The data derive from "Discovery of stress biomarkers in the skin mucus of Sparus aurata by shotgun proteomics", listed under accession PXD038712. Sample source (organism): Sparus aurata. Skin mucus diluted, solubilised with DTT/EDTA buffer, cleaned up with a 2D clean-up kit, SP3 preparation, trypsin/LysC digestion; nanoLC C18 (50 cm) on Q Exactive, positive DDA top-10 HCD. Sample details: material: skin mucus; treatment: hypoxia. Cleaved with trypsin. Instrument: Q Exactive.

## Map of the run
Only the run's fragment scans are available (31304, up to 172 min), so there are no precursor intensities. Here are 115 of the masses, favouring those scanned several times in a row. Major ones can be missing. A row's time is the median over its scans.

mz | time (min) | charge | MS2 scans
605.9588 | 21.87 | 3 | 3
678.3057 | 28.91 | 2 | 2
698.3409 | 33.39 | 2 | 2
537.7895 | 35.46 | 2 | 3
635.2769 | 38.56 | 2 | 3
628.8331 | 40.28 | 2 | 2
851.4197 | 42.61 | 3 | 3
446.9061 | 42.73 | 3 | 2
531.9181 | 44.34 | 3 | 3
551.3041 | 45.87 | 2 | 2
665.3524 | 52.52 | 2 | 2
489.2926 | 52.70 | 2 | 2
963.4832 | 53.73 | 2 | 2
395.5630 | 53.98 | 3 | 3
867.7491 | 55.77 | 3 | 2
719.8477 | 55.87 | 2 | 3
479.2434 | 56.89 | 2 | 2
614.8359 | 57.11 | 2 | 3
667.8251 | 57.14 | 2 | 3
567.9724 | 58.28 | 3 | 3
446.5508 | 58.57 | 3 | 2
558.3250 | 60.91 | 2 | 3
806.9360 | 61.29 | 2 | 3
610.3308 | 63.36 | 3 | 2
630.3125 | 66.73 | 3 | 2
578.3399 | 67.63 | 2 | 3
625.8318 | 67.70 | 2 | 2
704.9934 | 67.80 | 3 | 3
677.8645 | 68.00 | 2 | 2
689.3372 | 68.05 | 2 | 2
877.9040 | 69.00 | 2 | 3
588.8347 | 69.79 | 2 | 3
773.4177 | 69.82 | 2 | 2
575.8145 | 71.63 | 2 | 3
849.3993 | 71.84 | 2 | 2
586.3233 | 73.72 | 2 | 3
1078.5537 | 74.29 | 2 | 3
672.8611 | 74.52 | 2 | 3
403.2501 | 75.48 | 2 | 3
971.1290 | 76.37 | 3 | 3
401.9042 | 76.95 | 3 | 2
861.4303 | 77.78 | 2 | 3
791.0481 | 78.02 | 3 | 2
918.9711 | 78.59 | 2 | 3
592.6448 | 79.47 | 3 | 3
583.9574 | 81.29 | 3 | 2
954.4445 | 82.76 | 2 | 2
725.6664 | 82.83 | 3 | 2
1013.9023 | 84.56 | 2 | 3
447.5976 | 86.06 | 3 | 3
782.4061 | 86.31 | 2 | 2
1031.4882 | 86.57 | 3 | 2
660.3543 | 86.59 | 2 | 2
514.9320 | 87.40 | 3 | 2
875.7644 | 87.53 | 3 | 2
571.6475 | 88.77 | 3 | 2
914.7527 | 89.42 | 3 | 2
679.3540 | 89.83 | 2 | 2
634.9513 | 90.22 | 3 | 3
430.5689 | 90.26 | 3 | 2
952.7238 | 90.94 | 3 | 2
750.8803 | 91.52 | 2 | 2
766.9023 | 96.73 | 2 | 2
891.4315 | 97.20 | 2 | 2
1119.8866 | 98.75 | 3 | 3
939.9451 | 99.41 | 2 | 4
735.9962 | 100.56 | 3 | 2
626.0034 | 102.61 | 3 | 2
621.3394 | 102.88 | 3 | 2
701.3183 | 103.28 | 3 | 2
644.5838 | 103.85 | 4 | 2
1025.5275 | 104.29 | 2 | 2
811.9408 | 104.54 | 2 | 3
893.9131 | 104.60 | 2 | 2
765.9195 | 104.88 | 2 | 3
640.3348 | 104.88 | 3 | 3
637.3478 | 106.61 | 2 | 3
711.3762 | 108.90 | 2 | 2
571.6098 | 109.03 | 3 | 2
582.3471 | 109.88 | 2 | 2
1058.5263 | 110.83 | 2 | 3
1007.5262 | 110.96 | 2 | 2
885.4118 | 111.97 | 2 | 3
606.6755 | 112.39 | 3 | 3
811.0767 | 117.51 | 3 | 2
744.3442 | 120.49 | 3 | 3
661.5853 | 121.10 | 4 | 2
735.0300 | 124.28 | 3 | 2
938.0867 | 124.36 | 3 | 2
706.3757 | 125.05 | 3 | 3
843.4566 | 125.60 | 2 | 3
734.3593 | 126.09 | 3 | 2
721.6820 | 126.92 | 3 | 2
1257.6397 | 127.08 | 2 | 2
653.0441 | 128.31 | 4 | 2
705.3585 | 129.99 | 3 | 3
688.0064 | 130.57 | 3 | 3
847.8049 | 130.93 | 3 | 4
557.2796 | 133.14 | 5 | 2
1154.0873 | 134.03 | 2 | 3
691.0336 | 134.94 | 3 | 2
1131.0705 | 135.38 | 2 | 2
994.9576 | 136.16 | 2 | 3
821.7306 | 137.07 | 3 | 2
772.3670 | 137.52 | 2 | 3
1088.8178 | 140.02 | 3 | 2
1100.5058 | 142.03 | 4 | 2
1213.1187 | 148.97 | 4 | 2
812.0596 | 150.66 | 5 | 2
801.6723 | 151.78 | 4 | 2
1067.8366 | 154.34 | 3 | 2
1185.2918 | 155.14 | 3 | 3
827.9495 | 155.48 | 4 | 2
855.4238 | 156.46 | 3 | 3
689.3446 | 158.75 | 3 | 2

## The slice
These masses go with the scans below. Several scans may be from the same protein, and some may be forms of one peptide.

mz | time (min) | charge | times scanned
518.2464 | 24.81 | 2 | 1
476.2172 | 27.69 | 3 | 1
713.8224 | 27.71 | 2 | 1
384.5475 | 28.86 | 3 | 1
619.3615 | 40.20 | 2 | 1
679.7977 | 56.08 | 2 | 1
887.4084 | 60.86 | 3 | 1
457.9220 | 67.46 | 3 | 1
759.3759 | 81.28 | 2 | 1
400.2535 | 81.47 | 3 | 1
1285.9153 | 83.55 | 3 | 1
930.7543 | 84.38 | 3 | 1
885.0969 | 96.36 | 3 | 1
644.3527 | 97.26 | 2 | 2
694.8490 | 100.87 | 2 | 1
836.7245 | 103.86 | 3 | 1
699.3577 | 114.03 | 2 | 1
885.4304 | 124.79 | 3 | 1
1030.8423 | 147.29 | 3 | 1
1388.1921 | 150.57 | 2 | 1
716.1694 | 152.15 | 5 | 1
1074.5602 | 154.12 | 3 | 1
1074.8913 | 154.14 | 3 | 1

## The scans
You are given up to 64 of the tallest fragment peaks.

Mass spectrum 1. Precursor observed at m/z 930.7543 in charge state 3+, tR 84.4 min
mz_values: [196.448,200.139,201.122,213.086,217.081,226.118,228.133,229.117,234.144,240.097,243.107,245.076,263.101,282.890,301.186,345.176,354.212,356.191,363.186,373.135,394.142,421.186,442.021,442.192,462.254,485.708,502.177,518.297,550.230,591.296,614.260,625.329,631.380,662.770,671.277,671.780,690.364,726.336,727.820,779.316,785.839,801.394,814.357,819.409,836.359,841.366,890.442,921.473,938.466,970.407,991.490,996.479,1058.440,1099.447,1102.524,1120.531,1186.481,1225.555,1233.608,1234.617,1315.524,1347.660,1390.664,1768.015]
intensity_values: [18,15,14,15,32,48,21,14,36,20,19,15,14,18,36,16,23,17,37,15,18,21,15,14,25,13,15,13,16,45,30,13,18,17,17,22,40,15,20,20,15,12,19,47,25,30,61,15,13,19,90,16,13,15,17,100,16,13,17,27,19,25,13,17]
Assignments: {"234.144": "y2 +SK", "363.186": "y3 +E", "462.254": "y4 +V", "591.296": "y5 +E", "690.364": "y6 +V", "819.409": "y7 +E", "890.442": "y8 +A", "991.490": "y9 +T", "1120.531": "y10 +E", "1233.608": "y11 +L", "1347.660": "y12 +N", "217.081": "b2 +TD", "442.192": "b4 +PQ", "814.357": "b7 +KDE", "1186.481": "b10 +QDE", "1315.524": "b11 +E", "779.316": "b13 2+ +QN", "345.176": "y3-H2O", "801.394": "y7-H2O", "1102.524": "y10-H2O", "200.139": "internal-NL-CO", "201.122": "internal-EV-CO", "213.086": "internal-DP", "226.118": "internal-PQ", "228.133": "internal-NL", "229.117": "internal-EV", "243.107": "internal-QN", "245.076": "internal-DE", "354.212": "internal-PQK", "356.191": "internal-QNL", "373.135": "internal-DEQ", "502.177": "internal-EQDE", "726.336": "internal-PQKDEQ"}
Possible identities: {"TDPQKDEQDEEQNLETAEVEVESK": "almost certain"}

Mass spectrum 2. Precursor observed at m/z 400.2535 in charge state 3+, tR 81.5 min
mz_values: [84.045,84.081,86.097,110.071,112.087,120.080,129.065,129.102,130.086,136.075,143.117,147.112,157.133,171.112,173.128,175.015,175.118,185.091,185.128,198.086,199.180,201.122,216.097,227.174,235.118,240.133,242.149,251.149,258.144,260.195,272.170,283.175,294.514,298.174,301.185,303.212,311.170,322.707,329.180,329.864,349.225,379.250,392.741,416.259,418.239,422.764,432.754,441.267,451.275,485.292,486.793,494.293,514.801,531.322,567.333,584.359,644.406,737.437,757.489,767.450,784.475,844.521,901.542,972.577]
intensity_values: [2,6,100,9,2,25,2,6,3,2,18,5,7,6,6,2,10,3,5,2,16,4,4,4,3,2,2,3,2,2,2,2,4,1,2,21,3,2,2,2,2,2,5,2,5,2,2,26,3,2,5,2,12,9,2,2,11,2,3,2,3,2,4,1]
Assignments: {"175.118": "y1 +R", "303.212": "y2 +K", "418.239": "y3 +D", "531.322": "y4 +L", "644.406": "y5 +L", "322.707": "y5 2+", "757.489": "y6 +L", "379.250": "y6 2+", "844.521": "y7 +S", "422.764": "y7 2+", "901.542": "y8 +G", "451.275": "y8 2+", "301.185": "y8 3+", "972.577": "y9 +A", "486.793": "y9 2+", "227.174": "b2 +IL", "199.180": "a2", "129.065": "internal-AG", "157.133": "internal-LA-CO", "173.128": "internal-SL-CO", "185.128": "internal-LA", "198.086": "internal-AGS-H2O", "201.122": "internal-SL", "216.097": "internal-AGS", "240.133": "internal-GSL-H2O", "242.149": "internal-LAG", "258.144": "internal-GSL", "329.180": "internal-LAGS", "84.081": "K-NH3 immonium", "86.097": "L/I immonium", "112.087": "R-NH3 immonium"}
Possible identities: {"ILAGSLLLDKR": "almost certain"}

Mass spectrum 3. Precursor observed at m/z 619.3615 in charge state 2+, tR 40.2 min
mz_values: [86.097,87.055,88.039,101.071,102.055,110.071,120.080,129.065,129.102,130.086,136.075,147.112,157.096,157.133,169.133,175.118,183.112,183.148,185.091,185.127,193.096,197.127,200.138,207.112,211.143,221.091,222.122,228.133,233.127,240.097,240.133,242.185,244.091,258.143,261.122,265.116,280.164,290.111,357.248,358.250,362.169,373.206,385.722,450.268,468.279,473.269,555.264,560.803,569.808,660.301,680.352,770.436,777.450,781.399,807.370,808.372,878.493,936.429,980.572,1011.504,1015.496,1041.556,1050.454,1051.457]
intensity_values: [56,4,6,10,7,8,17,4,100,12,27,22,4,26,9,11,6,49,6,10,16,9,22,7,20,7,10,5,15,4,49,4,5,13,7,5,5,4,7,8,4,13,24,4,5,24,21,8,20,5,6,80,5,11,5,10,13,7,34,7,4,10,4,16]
Assignments: {"147.112": "y1 +K", "473.269": "y5", "770.436": "y8 +PSL", "385.722": "y8 2+", "980.572": "y10 +PI", "258.143": "b2 +EK", "468.279": "b4 +PI", "129.102": "y1-H2O", "130.086": "y1-NH3", "200.138": "y2-H2O", "240.133": "b2-H2O", "450.268": "b4-H2O", "102.055": "a1", "86.097": "L/I immonium"}
Possible identities: {"EKPIPSLPSAAK": "more likely than not"}

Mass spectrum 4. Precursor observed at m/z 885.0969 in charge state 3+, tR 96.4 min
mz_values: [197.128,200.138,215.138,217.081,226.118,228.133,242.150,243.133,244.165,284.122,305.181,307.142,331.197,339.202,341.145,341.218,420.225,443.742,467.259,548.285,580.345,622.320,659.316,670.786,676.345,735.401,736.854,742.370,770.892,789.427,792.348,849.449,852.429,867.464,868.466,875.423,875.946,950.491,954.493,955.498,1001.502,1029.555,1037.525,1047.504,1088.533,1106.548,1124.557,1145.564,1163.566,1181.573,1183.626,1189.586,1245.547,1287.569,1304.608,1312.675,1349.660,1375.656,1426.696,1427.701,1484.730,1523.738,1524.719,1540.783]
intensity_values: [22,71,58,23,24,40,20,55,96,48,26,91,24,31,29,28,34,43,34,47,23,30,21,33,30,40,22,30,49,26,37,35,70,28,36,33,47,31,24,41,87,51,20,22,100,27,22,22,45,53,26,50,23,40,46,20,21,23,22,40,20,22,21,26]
Assignments: {"307.142": "y2 +C[Carbamidomethyl]K", "420.225": "y3 +I", "548.285": "y4 +Q", "676.345": "y5 +Q", "789.427": "y6 +L", "443.742": "y7 2+ +P", "1001.502": "y8 +D", "1088.533": "y9 +S", "1189.586": "y10 +T", "1304.608": "y11 +D", "1375.656": "y12 +A", "736.854": "y13 2+ +P", "243.133": "b2 +EI", "622.320": "b5 +IEH", "735.401": "b6 +L", "849.449": "b7 +N", "950.491": "b8 +T", "1037.525": "b9 +S", "1124.557": "b10 +S", "1181.573": "b11 +G", "1349.660": "b13 +PA", "659.316": "y5-NH3", "1287.569": "y11-NH3", "1106.548": "b10-H2O", "1163.566": "b11-H2O", "215.138": "a2", "200.138": "internal-LN-CO", "217.081": "internal-DT", "226.118": "internal-GPA", "228.133": "internal-LN", "242.150": "internal-LQ", "284.122": "internal-PAD", "339.202": "internal-PLQ", "341.145": "internal-GPAD", "467.259": "internal-PLQQ", "580.345": "internal-PLQQI"}
Possible identities: {"EIIEHLNTSSGPADTSDPLQQIC[Carbamidomethyl]K": "almost certain"}

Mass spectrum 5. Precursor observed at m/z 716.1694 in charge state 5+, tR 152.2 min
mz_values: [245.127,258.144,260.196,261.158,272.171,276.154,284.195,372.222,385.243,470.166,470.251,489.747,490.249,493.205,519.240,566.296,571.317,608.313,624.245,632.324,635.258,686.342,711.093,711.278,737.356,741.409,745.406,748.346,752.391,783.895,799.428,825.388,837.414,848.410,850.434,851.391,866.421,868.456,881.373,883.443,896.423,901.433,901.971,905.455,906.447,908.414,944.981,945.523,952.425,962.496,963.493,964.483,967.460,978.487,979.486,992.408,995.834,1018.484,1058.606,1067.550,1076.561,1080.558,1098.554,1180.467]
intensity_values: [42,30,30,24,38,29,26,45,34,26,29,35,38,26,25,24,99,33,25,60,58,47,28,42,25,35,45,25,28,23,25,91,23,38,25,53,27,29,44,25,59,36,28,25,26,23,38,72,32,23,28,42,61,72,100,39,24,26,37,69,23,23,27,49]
Assignments: {"276.154": "y2 +EK", "519.240": "y4 +QD", "632.324": "y5 +I", "745.406": "y6 +L", "945.523": "y8 +SL", "1058.606": "y9 +I", "963.493": "y26 3+", "995.834": "y27 3+ +P", "258.144": "y2-H2O"}
Possible identities: {"VMTIFPHTAGNNHTLLSFDHGDIISLLIQDEK": "highly likely"}

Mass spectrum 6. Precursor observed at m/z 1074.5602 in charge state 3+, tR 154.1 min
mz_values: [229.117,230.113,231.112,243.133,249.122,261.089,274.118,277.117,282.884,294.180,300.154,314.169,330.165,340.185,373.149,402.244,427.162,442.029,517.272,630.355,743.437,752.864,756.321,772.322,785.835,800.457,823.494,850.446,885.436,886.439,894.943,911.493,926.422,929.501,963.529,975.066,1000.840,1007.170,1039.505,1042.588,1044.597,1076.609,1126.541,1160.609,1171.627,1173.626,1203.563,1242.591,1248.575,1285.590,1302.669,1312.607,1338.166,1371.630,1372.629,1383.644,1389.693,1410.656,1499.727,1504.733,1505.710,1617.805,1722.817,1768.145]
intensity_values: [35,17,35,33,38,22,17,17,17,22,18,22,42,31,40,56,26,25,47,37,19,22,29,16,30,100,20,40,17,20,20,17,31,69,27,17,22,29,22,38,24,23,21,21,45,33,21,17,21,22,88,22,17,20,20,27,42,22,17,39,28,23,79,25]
Assignments: {"402.244": "y3 +INR", "517.272": "y4 +D", "630.355": "y5 +L", "743.437": "y6 +L", "800.457": "y7 +G", "929.501": "y8 +E", "1042.588": "y9 +L", "1171.627": "y10 +E", "1302.669": "y11 +M", "330.165": "b3 +SLE", "1173.626": "b10", "1389.693": "b12 +SE", "1504.733": "b13 +D", "752.864": "b13 2+", "1617.805": "b14 +L", "911.493": "y8-H2O", "850.446": "y15-NH3 2+", "229.117": "internal-DL", "243.133": "internal-LE", "249.122": "internal-FE-CO", "261.089": "internal-ME", "277.117": "internal-FE", "300.154": "internal-LEG", "314.169": "internal-ELA"}
Possible identities: {"SLELAINRFESEDLTSIMELEGLLDINR as its M+1 isotope": "almost certain"}

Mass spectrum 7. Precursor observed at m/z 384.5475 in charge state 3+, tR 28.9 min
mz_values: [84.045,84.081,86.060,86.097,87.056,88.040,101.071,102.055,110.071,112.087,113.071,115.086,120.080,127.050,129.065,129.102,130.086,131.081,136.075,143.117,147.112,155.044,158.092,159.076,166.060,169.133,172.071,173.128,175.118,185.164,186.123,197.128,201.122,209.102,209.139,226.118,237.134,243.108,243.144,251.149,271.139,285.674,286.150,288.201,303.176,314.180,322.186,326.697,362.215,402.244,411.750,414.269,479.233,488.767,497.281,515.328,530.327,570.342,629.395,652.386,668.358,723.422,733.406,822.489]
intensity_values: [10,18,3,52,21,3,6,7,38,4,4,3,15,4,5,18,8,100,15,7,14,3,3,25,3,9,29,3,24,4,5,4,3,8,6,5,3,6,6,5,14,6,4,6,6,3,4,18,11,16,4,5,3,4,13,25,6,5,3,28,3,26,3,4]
Assignments: {"175.118": "y1 +R", "303.176": "y2 +Q", "402.244": "y3 +V", "515.328": "y4 +L", "652.386": "y5 +H", "326.697": "y5 2+", "723.422": "y6 +A", "362.215": "y6 2+", "822.489": "y7 +V", "411.750": "y7 2+", "497.281": "y9 2+ +GN", "159.076": "b2 +SA", "158.092": "y1-NH3", "286.150": "y2-NH3", "488.767": "y9-NH3 2+", "131.081": "a2", "129.065": "internal-AG", "172.071": "internal-GN", "209.102": "internal-AH", "243.108": "internal-AGN", "251.149": "internal-HL", "271.139": "internal-GNV", "322.186": "internal-AHL", "84.045": "Q-NH3 immonium", "86.097": "L/I immonium", "87.056": "N immonium", "101.071": "Q immonium", "110.071": "H immonium", "112.087": "R-NH3 immonium"}
Possible identities: {"SAGNVAHLVQR": "almost certain"}

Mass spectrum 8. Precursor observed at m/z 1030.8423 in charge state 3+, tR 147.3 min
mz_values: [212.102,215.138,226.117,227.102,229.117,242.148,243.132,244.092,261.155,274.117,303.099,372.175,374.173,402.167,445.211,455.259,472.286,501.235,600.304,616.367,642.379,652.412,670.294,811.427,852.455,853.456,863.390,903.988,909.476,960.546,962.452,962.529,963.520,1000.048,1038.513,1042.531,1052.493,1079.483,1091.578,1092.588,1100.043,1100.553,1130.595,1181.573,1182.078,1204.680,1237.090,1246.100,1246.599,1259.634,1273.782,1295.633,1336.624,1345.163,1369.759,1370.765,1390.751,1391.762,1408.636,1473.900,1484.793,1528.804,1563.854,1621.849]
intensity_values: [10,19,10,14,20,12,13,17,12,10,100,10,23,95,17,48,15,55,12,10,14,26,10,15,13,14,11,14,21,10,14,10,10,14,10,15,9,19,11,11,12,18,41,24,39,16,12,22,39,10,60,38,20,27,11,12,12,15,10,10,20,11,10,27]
Assignments: {"642.379": "y6", "1369.759": "y12", "1484.793": "y13 +D", "1621.849": "y14 +H", "811.427": "y14 2+", "1042.531": "y18 2+", "1100.043": "y19 2+ +D", "1181.573": "y20 2+ +Y", "1246.100": "y21 2+ +E", "1295.633": "y22 2+ +V", "1345.163": "y23 2+ +V", "303.099": "b2 +[Acetyl]-ME", "402.167": "b3 +V", "501.235": "b4 +V", "600.304": "b5 +V", "1237.090": "y21-H2O 2+", "374.173": "a3", "1100.553": "y19 2+ isotope", "1182.078": "y20 2+ isotope", "1246.599": "y21 2+ isotope", "1370.765": "y12 isotope"}
Possible identities: {"[Acetyl]-MEVVVEYDYDALHDDELTLRPGDIIK": "highly likely"}

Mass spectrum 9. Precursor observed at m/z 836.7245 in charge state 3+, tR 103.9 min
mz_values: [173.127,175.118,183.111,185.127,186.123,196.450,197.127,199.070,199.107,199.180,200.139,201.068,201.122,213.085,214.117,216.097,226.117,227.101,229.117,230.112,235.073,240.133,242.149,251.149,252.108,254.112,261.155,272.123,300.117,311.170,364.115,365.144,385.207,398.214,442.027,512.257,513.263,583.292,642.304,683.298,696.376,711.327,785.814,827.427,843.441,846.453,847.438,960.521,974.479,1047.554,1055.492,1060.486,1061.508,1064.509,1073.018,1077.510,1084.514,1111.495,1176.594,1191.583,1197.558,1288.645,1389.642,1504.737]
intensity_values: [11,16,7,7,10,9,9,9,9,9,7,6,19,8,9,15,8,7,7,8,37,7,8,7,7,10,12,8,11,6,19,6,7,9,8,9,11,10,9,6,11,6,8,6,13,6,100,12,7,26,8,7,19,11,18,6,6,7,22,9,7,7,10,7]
Assignments: {"261.155": "y2 +NK", "398.214": "y3 +H", "512.257": "y4 +N", "583.292": "y5 +A", "696.376": "y6 +L", "843.441": "y7 +F", "974.479": "y8 +M", "1061.508": "y9 +S", "1288.645": "y11 +NL", "1073.018": "y19 2+", "235.073": "b2 +M[Oxidation]S", "364.115": "b3 +E", "1064.509": "y19-NH3 2+", "300.117": "b3-CH4SO", "254.112": "internal-PSS-H2O", "272.123": "internal-PSS", "385.207": "internal-PSSI", "513.263": "internal-PSSIQ", "642.304": "internal-PSSIQE"}
Possible identities: {"M[Oxidation]SEPSSIQESQNLSMFLANHNK": "almost certain"}

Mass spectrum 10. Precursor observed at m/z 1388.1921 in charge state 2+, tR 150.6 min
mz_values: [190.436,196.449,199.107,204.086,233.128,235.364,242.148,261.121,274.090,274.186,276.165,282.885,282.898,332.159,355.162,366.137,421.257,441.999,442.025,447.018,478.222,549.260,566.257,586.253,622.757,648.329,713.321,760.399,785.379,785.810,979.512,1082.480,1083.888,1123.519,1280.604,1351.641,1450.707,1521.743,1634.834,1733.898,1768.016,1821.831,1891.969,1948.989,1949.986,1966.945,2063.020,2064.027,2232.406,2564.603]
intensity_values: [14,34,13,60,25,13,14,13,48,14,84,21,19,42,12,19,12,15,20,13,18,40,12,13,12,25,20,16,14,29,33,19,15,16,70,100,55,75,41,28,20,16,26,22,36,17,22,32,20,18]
Assignments: {"276.165": "y2 +TR", "478.222": "y4 +SD", "549.260": "y5 +A", "648.329": "y6 +V", "979.512": "y9 +FAI", "1280.604": "y12 +GED", "1351.641": "y13 +A", "1450.707": "y14 +V", "1521.743": "y15 +A", "1634.834": "y16 +L", "1733.898": "y17 +V", "1891.969": "y19 +GT", "1948.989": "y20 +G", "2063.020": "y21 +N", "332.159": "b3 +FSP", "566.257": "b5 +YA", "713.321": "b6 +F", "1123.519": "b11-H2O", "233.128": "internal-PY-CO", "242.148": "internal-AVA", "261.121": "internal-PY", "1949.986": "y20 isotope", "2064.027": "y21 isotope"}
Possible identities: {"FSPYAFNGGTVLAVAGEDFAIVASDTR": "highly likely"}

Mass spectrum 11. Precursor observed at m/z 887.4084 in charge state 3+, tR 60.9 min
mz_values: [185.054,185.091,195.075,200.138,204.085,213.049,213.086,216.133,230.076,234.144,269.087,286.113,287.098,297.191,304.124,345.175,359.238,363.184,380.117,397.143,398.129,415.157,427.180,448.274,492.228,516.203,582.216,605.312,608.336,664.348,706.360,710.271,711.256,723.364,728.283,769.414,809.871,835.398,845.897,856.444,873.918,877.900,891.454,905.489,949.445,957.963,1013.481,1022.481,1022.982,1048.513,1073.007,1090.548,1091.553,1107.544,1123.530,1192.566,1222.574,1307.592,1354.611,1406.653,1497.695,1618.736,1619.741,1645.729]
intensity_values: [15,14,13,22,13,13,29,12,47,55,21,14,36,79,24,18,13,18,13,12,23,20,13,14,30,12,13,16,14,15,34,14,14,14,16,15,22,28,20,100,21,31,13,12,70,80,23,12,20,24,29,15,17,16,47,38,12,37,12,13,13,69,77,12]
Assignments: {"234.144": "y2 +SK", "363.184": "y3 +E", "492.228": "y4 +E", "605.312": "y5 +L", "706.360": "y6 +T", "835.398": "y7 +E", "949.445": "y8 +N", "1048.513": "y9 +V", "1192.566": "y11 +GS", "1307.592": "y12 +D", "1406.653": "y13 +V", "1618.736": "y15 +PD", "809.871": "y15 2+", "873.918": "y16 2+ +K", "957.963": "y18 2+ +PA", "1022.481": "y19 2+ +E", "1073.007": "y20 2+ +T", "1123.530": "y21 2+ +T", "230.076": "b2 +DN", "287.098": "b3 +G", "415.157": "b4 +Q", "516.203": "b5 +T", "216.133": "y2-H2O", "345.175": "y3-H2O", "1013.481": "y19-H2O 2+", "213.049": "b2-NH3", "269.087": "b3-H2O", "397.143": "b4-H2O", "398.129": "b4-NH3", "728.283": "b7-H2O", "185.091": "internal-PD-CO", "200.138": "internal-AK", "213.086": "internal-PD", "297.191": "internal-PAK", "427.180": "internal-PDVD", "608.336": "internal-PAKPDV", "1022.982": "y19 2+ isotope", "1619.741": "y15 isotope"}
Possible identities: {"DNGQTTEPAKPDVDGSVNETLEESK": "almost certain"}

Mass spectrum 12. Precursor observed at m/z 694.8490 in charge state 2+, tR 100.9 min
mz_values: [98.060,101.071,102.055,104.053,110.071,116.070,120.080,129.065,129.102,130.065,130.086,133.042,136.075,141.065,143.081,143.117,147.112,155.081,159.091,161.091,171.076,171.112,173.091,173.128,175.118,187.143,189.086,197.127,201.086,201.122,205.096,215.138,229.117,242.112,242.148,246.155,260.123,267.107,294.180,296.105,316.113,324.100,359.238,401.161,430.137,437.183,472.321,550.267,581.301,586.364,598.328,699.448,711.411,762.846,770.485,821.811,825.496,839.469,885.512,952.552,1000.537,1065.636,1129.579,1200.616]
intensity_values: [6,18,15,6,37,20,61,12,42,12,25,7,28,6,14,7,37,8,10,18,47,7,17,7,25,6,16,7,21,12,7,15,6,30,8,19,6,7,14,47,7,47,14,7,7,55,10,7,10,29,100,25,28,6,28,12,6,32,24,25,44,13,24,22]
Assignments: {"175.118": "y1 +R", "246.155": "y2 +A", "359.238": "y3 +I", "472.321": "y4 +L", "586.364": "y5 +N", "699.448": "y6 +L", "770.485": "y7 +A", "885.512": "y8 +D", "1000.537": "y9 +D", "1129.579": "y10 +E", "1200.616": "y11 +A", "189.086": "b2 +ST", "260.123": "b3 +A", "171.076": "b2-H2O", "242.112": "b3-H2O", "161.091": "a2", "316.113": "internal-AED", "102.055": "E immonium"}
Possible identities: {"STAEDDALNLIAR": "highly likely"}

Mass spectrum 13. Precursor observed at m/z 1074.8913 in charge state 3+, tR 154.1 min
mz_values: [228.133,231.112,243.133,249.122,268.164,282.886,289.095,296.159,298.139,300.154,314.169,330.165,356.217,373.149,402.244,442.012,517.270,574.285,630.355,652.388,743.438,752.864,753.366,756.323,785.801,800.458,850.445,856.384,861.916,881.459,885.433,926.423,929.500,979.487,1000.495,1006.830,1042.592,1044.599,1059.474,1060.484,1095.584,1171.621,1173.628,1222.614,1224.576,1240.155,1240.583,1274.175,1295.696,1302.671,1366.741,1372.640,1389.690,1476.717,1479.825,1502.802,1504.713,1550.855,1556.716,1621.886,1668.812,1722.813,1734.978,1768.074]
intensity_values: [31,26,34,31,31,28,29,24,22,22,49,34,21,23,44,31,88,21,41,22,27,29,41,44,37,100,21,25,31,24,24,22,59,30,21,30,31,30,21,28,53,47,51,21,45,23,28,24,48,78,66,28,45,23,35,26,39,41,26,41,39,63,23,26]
Assignments: {"402.244": "y3 +INR", "517.270": "y4 +D", "630.355": "y5 +L", "743.438": "y6 +L", "800.458": "y7 +G", "929.500": "y8 +E", "1042.592": "y9 +L", "1171.621": "y10 +E", "1302.671": "y11 +M", "1502.802": "y13 +SI", "330.165": "b3 +SLE", "1173.628": "b10", "1389.690": "b12 +SE", "1504.713": "b13 +D", "752.864": "b13 2+", "850.445": "y15-NH3 2+", "1476.717": "a13", "296.159": "internal-ELA-H2O", "300.154": "internal-LEG", "314.169": "internal-ELA", "356.217": "internal-LEL", "753.366": "b13 2+ isotope"}
Possible identities: {"SLELAINRFESEDLTSIMELEGLLDINR as its M+2 isotope": "almost certain"}

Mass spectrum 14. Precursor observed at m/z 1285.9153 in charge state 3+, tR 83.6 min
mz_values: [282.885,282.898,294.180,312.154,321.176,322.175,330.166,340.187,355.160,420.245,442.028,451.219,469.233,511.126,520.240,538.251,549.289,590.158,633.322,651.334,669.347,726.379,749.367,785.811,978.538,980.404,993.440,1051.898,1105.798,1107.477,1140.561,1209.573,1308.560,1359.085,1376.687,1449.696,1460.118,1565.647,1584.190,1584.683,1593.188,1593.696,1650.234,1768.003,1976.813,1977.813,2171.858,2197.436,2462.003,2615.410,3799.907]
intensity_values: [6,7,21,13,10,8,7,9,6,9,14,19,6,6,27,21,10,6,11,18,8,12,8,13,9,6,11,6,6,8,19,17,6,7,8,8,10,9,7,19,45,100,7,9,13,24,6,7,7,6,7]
Assignments: {"321.176": "y3 +SSK", "420.245": "y4 +V", "549.289": "y5 +E", "749.367": "y7 +AE", "993.440": "y9 +DE", "1107.477": "y10 +N", "1565.647": "y14", "1976.813": "y18", "1359.085": "y24 2+", "1460.118": "y26 2+ +SN[Deamidated]", "1593.696": "y29 2+ +PAV", "1650.234": "y30 2+ +I", "340.187": "b3 +EPI", "469.233": "b4 +E", "669.347": "b6 +SI", "980.404": "y18-NH3 2+", "1584.683": "y29-H2O 2+", "322.175": "b3-H2O", "451.219": "b4-H2O", "538.251": "b5-H2O", "651.334": "b6-H2O", "312.154": "internal-IES-H2O", "330.166": "internal-IES", "355.160": "internal-PEQ", "1977.813": "y18 isotope"}
Possible identities: {"EPIESIPAVSN[Deamidated]KEPEQEPENAEEAENDEAEEVSSK as its M+1 isotope": "about even", "EPIESIPAVSNKEPEQEPENAEEAENDEAEEVSSK as its M+2 isotope": "less likely", "EPIESIPAVSNKEPEQEPEN[Deamidated]AEEAENDEAEEVSSK as its M+1 isotope": "less likely"}

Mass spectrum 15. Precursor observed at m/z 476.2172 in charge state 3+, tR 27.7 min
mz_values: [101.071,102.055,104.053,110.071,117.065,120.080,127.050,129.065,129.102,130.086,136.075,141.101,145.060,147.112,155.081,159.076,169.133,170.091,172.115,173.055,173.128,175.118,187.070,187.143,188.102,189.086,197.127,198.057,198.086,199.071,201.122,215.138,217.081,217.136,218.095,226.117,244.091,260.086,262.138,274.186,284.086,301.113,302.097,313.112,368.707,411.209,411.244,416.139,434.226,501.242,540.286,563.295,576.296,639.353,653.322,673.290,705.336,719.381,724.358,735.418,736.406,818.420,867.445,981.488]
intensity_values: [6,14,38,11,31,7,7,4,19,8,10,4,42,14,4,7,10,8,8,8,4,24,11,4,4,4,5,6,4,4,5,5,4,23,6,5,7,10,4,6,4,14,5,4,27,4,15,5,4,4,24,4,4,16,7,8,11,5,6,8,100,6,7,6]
Assignments: {"175.118": "y1 +R", "274.186": "y2 +V", "411.244": "y3 +H", "540.286": "y4 +E", "639.353": "y5 +V", "736.406": "y6 +P", "368.707": "y6 2+", "867.445": "y7 +M", "434.226": "y7 2+", "981.488": "y8 +N", "145.060": "b2 +SG", "260.086": "b3 +D", "719.381": "y6-NH3", "127.050": "b2-H2O", "117.065": "a2", "159.076": "internal-GE-CO", "169.133": "internal-PV-CO", "173.055": "internal-GD", "187.070": "internal-GE", "197.127": "internal-PV", "244.091": "internal-EN", "284.086": "internal-DGE-H2O", "301.113": "internal-GEN", "302.097": "internal-DGE", "416.139": "internal-DGEN", "102.055": "E immonium", "104.053": "M immonium", "110.071": "H immonium"}
Possible identities: {"SGDGENMPVEHVR": "almost certain"}

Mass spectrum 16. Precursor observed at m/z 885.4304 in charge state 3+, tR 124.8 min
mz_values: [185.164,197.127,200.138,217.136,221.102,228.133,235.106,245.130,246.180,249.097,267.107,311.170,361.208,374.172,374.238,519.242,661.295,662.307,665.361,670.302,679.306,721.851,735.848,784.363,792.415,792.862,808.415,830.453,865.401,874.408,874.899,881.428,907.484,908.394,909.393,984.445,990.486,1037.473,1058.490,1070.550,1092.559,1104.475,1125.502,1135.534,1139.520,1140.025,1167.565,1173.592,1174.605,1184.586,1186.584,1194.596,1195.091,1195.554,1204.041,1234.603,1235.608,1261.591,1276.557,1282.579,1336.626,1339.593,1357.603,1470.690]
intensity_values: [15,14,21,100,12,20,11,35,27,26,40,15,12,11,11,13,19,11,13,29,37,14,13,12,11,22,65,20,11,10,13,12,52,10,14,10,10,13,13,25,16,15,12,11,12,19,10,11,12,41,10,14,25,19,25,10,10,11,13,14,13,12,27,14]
Assignments: {"246.180": "y2 +VK", "361.208": "y3 +D", "808.415": "y7", "907.484": "y8 +V", "1070.550": "y9 +Y", "1184.586": "y10 +N", "1194.596": "y22 2+", "267.107": "b2 +EH", "984.445": "b8", "1357.603": "b13", "679.306": "b13 2+", "1470.690": "b14 +I", "735.848": "b14 2+", "792.862": "b15 2+ +N", "874.408": "b16 2+ +Y", "1167.565": "y10-NH3", "249.097": "b2-H2O", "1037.473": "b9-H2O", "519.242": "b9-H2O 2+", "1195.554": "b11-H2O", "1282.579": "b12-H2O", "1339.593": "b13-H2O", "670.302": "b13-H2O 2+", "784.363": "b15-NH3 2+", "865.401": "b16-H2O 2+", "200.138": "internal-IN-CO", "228.133": "internal-IN", "1195.091": "y22 2+ isotope"}
Possible identities: {"EHGFVREEATGSGINYVGNYLDVK": "highly likely"}
Probable co-eluting peptide: MIEYDIDRVVYEEDSEYQNIK/3 at m/z 884.41, with b2 245.130, b3 374.172, y3 374.238, y5 665.361, y7 881.428, y9 1125.502, b9 1135.534, b10 1234.603

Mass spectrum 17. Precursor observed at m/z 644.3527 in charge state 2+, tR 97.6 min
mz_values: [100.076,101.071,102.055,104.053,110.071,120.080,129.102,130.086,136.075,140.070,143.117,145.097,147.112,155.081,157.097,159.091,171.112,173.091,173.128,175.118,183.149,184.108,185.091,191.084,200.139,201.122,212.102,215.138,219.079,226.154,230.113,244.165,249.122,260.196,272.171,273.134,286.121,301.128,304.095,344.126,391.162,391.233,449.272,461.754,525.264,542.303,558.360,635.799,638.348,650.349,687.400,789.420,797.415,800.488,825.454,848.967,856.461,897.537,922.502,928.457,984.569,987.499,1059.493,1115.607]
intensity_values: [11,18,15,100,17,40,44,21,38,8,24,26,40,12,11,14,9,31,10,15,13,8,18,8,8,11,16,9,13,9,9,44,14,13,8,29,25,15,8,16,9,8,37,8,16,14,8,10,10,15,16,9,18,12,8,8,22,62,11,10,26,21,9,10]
Assignments: {"147.112": "y1 +K", "260.196": "y2 +L", "558.360": "y5 +NAI", "687.400": "y6 +E", "800.488": "y7 +L", "897.537": "y8 +P", "449.272": "y8 2+", "984.569": "y9 +S", "1115.607": "y10 +M", "173.091": "b2 +AT", "391.162": "b4 +MS", "129.102": "y1-H2O", "130.086": "y1-NH3", "155.081": "b2-H2O", "286.121": "b3-H2O", "145.097": "a2", "525.264": "internal-PLENA", "638.348": "internal-PLENAI", "102.055": "E immonium", "104.053": "M immonium"}
Possible identities: {"ATMSPLENAILK": "almost certain"}

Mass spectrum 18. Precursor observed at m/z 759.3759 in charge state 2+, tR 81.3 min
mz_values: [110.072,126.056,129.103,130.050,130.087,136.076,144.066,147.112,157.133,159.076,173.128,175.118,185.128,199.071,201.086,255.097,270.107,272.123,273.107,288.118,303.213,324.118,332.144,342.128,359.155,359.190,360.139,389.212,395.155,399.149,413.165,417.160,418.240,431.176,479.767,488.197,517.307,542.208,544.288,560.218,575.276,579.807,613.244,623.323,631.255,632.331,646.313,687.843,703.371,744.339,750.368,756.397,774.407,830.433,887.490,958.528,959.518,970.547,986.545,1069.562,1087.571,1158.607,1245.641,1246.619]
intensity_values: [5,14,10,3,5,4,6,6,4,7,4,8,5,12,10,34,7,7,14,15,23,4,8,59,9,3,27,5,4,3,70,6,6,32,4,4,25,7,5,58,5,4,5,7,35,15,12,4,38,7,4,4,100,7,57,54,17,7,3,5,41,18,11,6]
Assignments: {"147.112": "y1 +K", "303.213": "y2 +R", "418.240": "y3 +D", "517.307": "y4 +V", "632.331": "y5 +D", "703.371": "y6 +A", "774.407": "y7 +A", "887.490": "y8 +I", "958.528": "y9 +A", "479.767": "y9 2+", "1087.571": "y10 +E", "544.288": "y10 2+", "1158.607": "y11 +A", "579.807": "y11 2+", "1245.641": "y12 +S", "623.323": "y12 2+", "687.843": "y13 2+ +E", "144.066": "b1 +[Acetyl]-T", "273.107": "b2 +E", "360.139": "b3 +S", "431.176": "b4 +A", "560.218": "b5 +E", "631.255": "b6 +A", "744.339": "b7 +I", "129.103": "y1-H2O", "130.087": "y1-NH3", "756.397": "y7-H2O", "1069.562": "y10-H2O", "255.097": "b2-H2O", "342.128": "b3-H2O", "413.165": "b4-H2O", "542.208": "b5-H2O", "613.244": "b6-H2O", "332.144": "a3", "750.368": "parent-H2O 2+", "157.133": "internal-AI-CO", "159.076": "internal-SA", "185.128": "internal-AI", "201.086": "internal-AE", "270.107": "internal-ESA-H2O", "272.123": "internal-AEA", "288.118": "internal-ESA", "359.155": "internal-SAEA", "417.160": "internal-ESAE"}
Possible identities: {"[Acetyl]-TESAEAIAADVDRK": "almost certain"}

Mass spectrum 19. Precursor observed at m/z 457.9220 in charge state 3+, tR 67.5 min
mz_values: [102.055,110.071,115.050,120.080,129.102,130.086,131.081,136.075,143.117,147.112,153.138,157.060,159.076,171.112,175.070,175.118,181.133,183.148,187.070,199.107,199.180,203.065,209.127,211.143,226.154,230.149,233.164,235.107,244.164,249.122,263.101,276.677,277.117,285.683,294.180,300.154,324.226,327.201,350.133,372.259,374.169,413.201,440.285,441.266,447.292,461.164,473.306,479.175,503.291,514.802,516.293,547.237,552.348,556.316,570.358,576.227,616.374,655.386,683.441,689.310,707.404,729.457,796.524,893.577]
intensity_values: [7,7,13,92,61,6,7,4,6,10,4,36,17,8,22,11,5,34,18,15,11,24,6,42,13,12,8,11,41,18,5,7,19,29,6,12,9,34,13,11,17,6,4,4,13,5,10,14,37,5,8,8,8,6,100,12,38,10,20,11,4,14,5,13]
Assignments: {"147.112": "y1 +K", "244.164": "y2 +P", "372.259": "y3 +K", "473.306": "y4 +T", "570.358": "y5 +P", "285.683": "y5 2+", "683.441": "y6 +L", "796.524": "y7 +L", "893.577": "y8 +P", "447.292": "y8 2+", "203.065": "b2 +SD", "350.133": "b3 +F", "479.175": "b4 +E", "576.227": "b5 +P", "689.310": "b6 +L", "129.102": "y1-H2O", "130.086": "y1-NH3", "226.154": "y2-H2O", "552.348": "y5-H2O", "276.677": "y5-H2O 2+", "461.164": "b4-H2O", "175.070": "a2", "171.112": "internal-PT-CO", "183.148": "internal-PL-CO", "199.107": "internal-PT", "211.143": "internal-PL", "230.149": "internal-TK", "235.107": "internal-DF-CO", "249.122": "internal-FE-CO", "263.101": "internal-DF", "277.117": "internal-FE", "324.226": "internal-PLL", "327.201": "internal-PTK", "374.169": "internal-FEP", "440.285": "internal-LPTK", "102.055": "E immonium", "120.080": "F immonium"}
Possible identities: {"SDFEPLLPTKPK": "almost certain"}

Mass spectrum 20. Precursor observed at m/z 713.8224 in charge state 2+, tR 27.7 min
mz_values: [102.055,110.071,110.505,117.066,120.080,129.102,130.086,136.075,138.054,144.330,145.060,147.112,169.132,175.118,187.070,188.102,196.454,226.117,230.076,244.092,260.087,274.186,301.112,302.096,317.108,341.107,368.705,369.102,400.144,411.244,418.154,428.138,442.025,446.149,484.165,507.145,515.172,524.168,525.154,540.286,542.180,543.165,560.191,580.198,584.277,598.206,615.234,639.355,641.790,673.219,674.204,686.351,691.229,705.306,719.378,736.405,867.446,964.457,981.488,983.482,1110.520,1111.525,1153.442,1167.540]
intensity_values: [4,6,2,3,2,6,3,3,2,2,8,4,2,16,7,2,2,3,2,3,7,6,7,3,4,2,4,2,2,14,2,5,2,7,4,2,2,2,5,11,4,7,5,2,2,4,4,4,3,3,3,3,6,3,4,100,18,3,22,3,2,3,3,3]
Same neutral mass as scan 15, at another charge and at about the same time. The peaks in common include scan 15's y2, y3, y4, y5, y6, y6 2+, y7 and y8.
Assignments: {"175.118": "y1 +R", "274.186": "y2 +V", "411.244": "y3 +H", "540.286": "y4 +E", "639.355": "y5 +V", "736.405": "y6 +P", "368.705": "y6 2+", "867.446": "y7 +M", "981.488": "y8 +N", "1110.520": "y9 +E", "1167.540": "y10 +G", "584.277": "y10 2+", "641.790": "y11 2+ +D", "145.060": "b2 +SG", "260.087": "b3 +D", "317.108": "b4 +G", "446.149": "b5 +E", "560.191": "b6 +N", "691.229": "b7 +M", "1153.442": "b11", "719.378": "y6-NH3", "964.457": "y8-NH3", "428.138": "b5-H2O", "542.180": "b6-H2O", "543.165": "b6-NH3", "673.219": "b7-H2O", "674.204": "b7-NH3", "117.066": "a2", "418.154": "a5", "705.306": "parent-NH3 2+", "187.070": "internal-GE", "230.076": "internal-GDG", "244.092": "internal-EN", "301.112": "internal-GEN", "302.096": "internal-DGE", "102.055": "E immonium", "110.071": "H immonium"}
Possible identities: {"SGDGENMPVEHVR": "almost certain"}

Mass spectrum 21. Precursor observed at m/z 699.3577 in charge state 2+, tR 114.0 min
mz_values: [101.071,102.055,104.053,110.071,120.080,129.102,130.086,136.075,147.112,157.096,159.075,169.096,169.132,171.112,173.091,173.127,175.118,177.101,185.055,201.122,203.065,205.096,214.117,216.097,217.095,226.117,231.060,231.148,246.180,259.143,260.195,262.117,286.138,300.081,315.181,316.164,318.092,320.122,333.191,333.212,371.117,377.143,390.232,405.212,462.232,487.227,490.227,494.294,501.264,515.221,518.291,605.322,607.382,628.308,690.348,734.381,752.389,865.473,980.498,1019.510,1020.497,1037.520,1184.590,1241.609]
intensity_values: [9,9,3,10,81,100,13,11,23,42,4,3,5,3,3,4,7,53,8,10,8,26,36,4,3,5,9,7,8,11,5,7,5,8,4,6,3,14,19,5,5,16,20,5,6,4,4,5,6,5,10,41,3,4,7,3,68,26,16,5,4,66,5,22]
Assignments: {"147.112": "y1 +K", "246.180": "y2 +V", "333.212": "y3 +S", "390.232": "y4 +G", "518.291": "y5 +Q", "605.322": "y6 +S", "752.389": "y7 +F", "865.473": "y8 +I", "980.498": "y9 +D", "1037.520": "y10 +G", "1184.590": "y11 +F", "1241.609": "y12 +G", "157.096": "b2 +GV", "214.117": "b3 +G", "130.086": "y1-NH3", "501.264": "y5-NH3", "734.381": "y7-H2O", "1019.510": "y10-H2O", "1020.497": "y10-NH3", "515.221": "b6-H2O", "628.308": "b7-H2O", "129.102": "a2", "690.348": "parent-H2O 2+", "177.101": "internal-GF-CO", "205.096": "internal-GF", "216.097": "internal-SQ", "262.117": "internal-GFG", "286.138": "internal-GDI", "320.122": "internal-FGD", "377.143": "internal-GFGD", "101.071": "Q immonium", "120.080": "F immonium"}
Possible identities: {"GVGFGDIFSQGSVK": "almost certain"}

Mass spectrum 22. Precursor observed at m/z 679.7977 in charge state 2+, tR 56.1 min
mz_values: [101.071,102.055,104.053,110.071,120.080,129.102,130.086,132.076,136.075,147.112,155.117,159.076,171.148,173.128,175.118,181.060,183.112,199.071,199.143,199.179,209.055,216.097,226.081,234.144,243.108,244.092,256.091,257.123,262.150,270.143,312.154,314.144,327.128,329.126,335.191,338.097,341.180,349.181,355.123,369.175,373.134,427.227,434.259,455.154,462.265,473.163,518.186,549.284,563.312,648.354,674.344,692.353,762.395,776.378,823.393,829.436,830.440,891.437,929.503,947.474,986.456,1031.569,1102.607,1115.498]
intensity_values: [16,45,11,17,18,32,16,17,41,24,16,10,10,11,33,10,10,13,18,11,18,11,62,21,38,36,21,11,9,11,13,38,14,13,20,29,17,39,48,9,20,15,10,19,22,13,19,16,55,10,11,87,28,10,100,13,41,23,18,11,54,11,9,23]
Assignments: {"175.118": "y1 +R", "262.150": "y2 +S", "349.181": "y3 +S", "462.265": "y4 +I", "563.312": "y5 +T", "692.353": "y6 +E", "823.393": "y7 +M", "986.456": "y8 +Y", "1115.498": "y9 +E", "244.092": "b2 +EN", "373.134": "b3 +E", "674.344": "y6-H2O", "226.081": "b2-H2O", "355.123": "b3-H2O", "518.186": "b4-H2O", "102.055": "a1", "216.097": "a2", "104.053": "M immonium", "136.075": "Y immonium"}
Possible identities: {"ENEYMETISSR": "almost certain"}

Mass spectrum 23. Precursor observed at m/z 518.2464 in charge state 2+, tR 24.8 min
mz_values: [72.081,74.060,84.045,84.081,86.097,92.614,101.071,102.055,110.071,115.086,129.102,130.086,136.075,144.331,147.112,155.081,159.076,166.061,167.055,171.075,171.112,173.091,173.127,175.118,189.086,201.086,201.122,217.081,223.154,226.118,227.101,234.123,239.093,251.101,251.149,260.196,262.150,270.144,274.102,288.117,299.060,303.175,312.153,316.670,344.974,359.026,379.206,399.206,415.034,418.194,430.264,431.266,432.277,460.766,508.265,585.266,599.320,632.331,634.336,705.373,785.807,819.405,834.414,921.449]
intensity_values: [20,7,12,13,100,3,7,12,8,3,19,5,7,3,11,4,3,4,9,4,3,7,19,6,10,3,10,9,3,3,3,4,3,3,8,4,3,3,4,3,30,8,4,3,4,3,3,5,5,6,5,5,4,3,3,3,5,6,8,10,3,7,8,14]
Assignments: {"175.118": "y1 +R", "262.150": "y2 +S", "399.206": "y3 +H", "599.320": "y5 +SI", "819.405": "y7 +GY", "217.081": "b2 +SE", "274.102": "b3 +G", "189.086": "a2", "84.045": "E-H2O immonium", "86.097": "L/I immonium", "102.055": "E immonium", "110.071": "H immonium", "136.075": "Y immonium"}
Possible identities: {"SEGYSIHSR": "more likely than not"}

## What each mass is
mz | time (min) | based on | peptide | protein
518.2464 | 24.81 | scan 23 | SEGYSIHSR (uncertain) | PSMB1, if the peptide is right
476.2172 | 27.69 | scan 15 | SGDGENMPVEHVR | CYFIP1
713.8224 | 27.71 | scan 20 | SGDGENMPVEHVR | CYFIP1
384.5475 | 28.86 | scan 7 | SAGNVAHLVQR | CD2AP
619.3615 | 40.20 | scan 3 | EKPIPSLPSAAK (uncertain) | CD2AP, if the peptide is right
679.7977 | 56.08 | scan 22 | ENEYMETISSR | BAIAP2L1
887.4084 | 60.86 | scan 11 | DNGQTTEPAKPDVDGSVNETLEESK | LRRFIP1
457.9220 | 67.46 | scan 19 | SDFEPLLPTKPK | CD2AP
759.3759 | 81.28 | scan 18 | [Acetyl]-TESAEAIAADVDRK | apnl
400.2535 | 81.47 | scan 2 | ILAGSLLLDKR | CYFIP1
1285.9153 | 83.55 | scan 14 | EPIESIPAVSN[Deamidated]KEPEQEPENAEEAENDEAEEVSSK as its M+1 isotope (uncertain) | LRRFIP1
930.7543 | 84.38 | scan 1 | TDPQKDEQDEEQNLETAEVEVESK | LRRFIP1
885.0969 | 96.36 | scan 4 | EIIEHLNTSSGPADTSDPLQQIC[Carbamidomethyl]K | NUP62
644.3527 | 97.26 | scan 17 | ATMSPLENAILK | apnl
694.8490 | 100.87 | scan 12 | STAEDDALNLIAR | LRRFIP1
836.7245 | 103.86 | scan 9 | M[Oxidation]SEPSSIQESQNLSMFLANHNK | CYFIP1
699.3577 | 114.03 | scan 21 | GVGFGDIFSQGSVK | CD2AP
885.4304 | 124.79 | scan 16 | EHGFVREEATGSGINYVGNYLDVK | apnl
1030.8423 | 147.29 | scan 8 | [Acetyl]-MEVVVEYDYDALHDDELTLRPGDIIK | CD2AP
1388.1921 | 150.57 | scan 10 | FSPYAFNGGTVLAVAGEDFAIVASDTR | PSMB1
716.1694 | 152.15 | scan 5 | VMTIFPHTAGNNHTLLSFDHGDIISLLIQDEK | BAIAP2L1
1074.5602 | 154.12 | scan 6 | SLELAINRFESEDLTSIMELEGLLDINR as its M+1 isotope | CYFIP1
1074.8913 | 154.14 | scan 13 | SLELAINRFESEDLTSIMELEGLLDINR as its M+2 isotope | CYFIP1

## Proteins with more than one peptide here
- Scans 1, 11, 12 and 14: 4 peptides of LRR binding FLII interacting protein 1 (LRRFIP1, A0A671VB21). These scans cover residues 17-29, 775-809, 862-886 and 1038-1061 of its 1197 residues.
- Scans 2, 6, 9, 13, 15 and 20: 4 peptides of Cytoplasmic FMR1-interacting protein (CYFIP1, A0A671VRQ2). These scans cover residues 198-219, 732-742, 795-822 and 1244-1256 of its 1269 residues.
- Scans 5 and 22: 2 peptides of BAR/IMD domain-containing adapter protein 2-like 1 (BAIAP2L1, A0A671W163). These scans cover residues 159-169 and 326-357 of its 476 residues.
- Scans 7, 8, 19 and 21: 4 peptides of Osteoclast-stimulating factor 1 (CD2AP, A0A671TZT2). These scans cover residues 1-26, 83-93, 220-233 and 450-461 of its 650 residues. Scan 3 may belong here too.
- Scans 16, 17 and 18: 3 peptides of DELTA-sagatoxin-Srs1a-like (apnl, A0A671XUX8). These scans cover residues 2-15 and 135-170 of its 186 residues.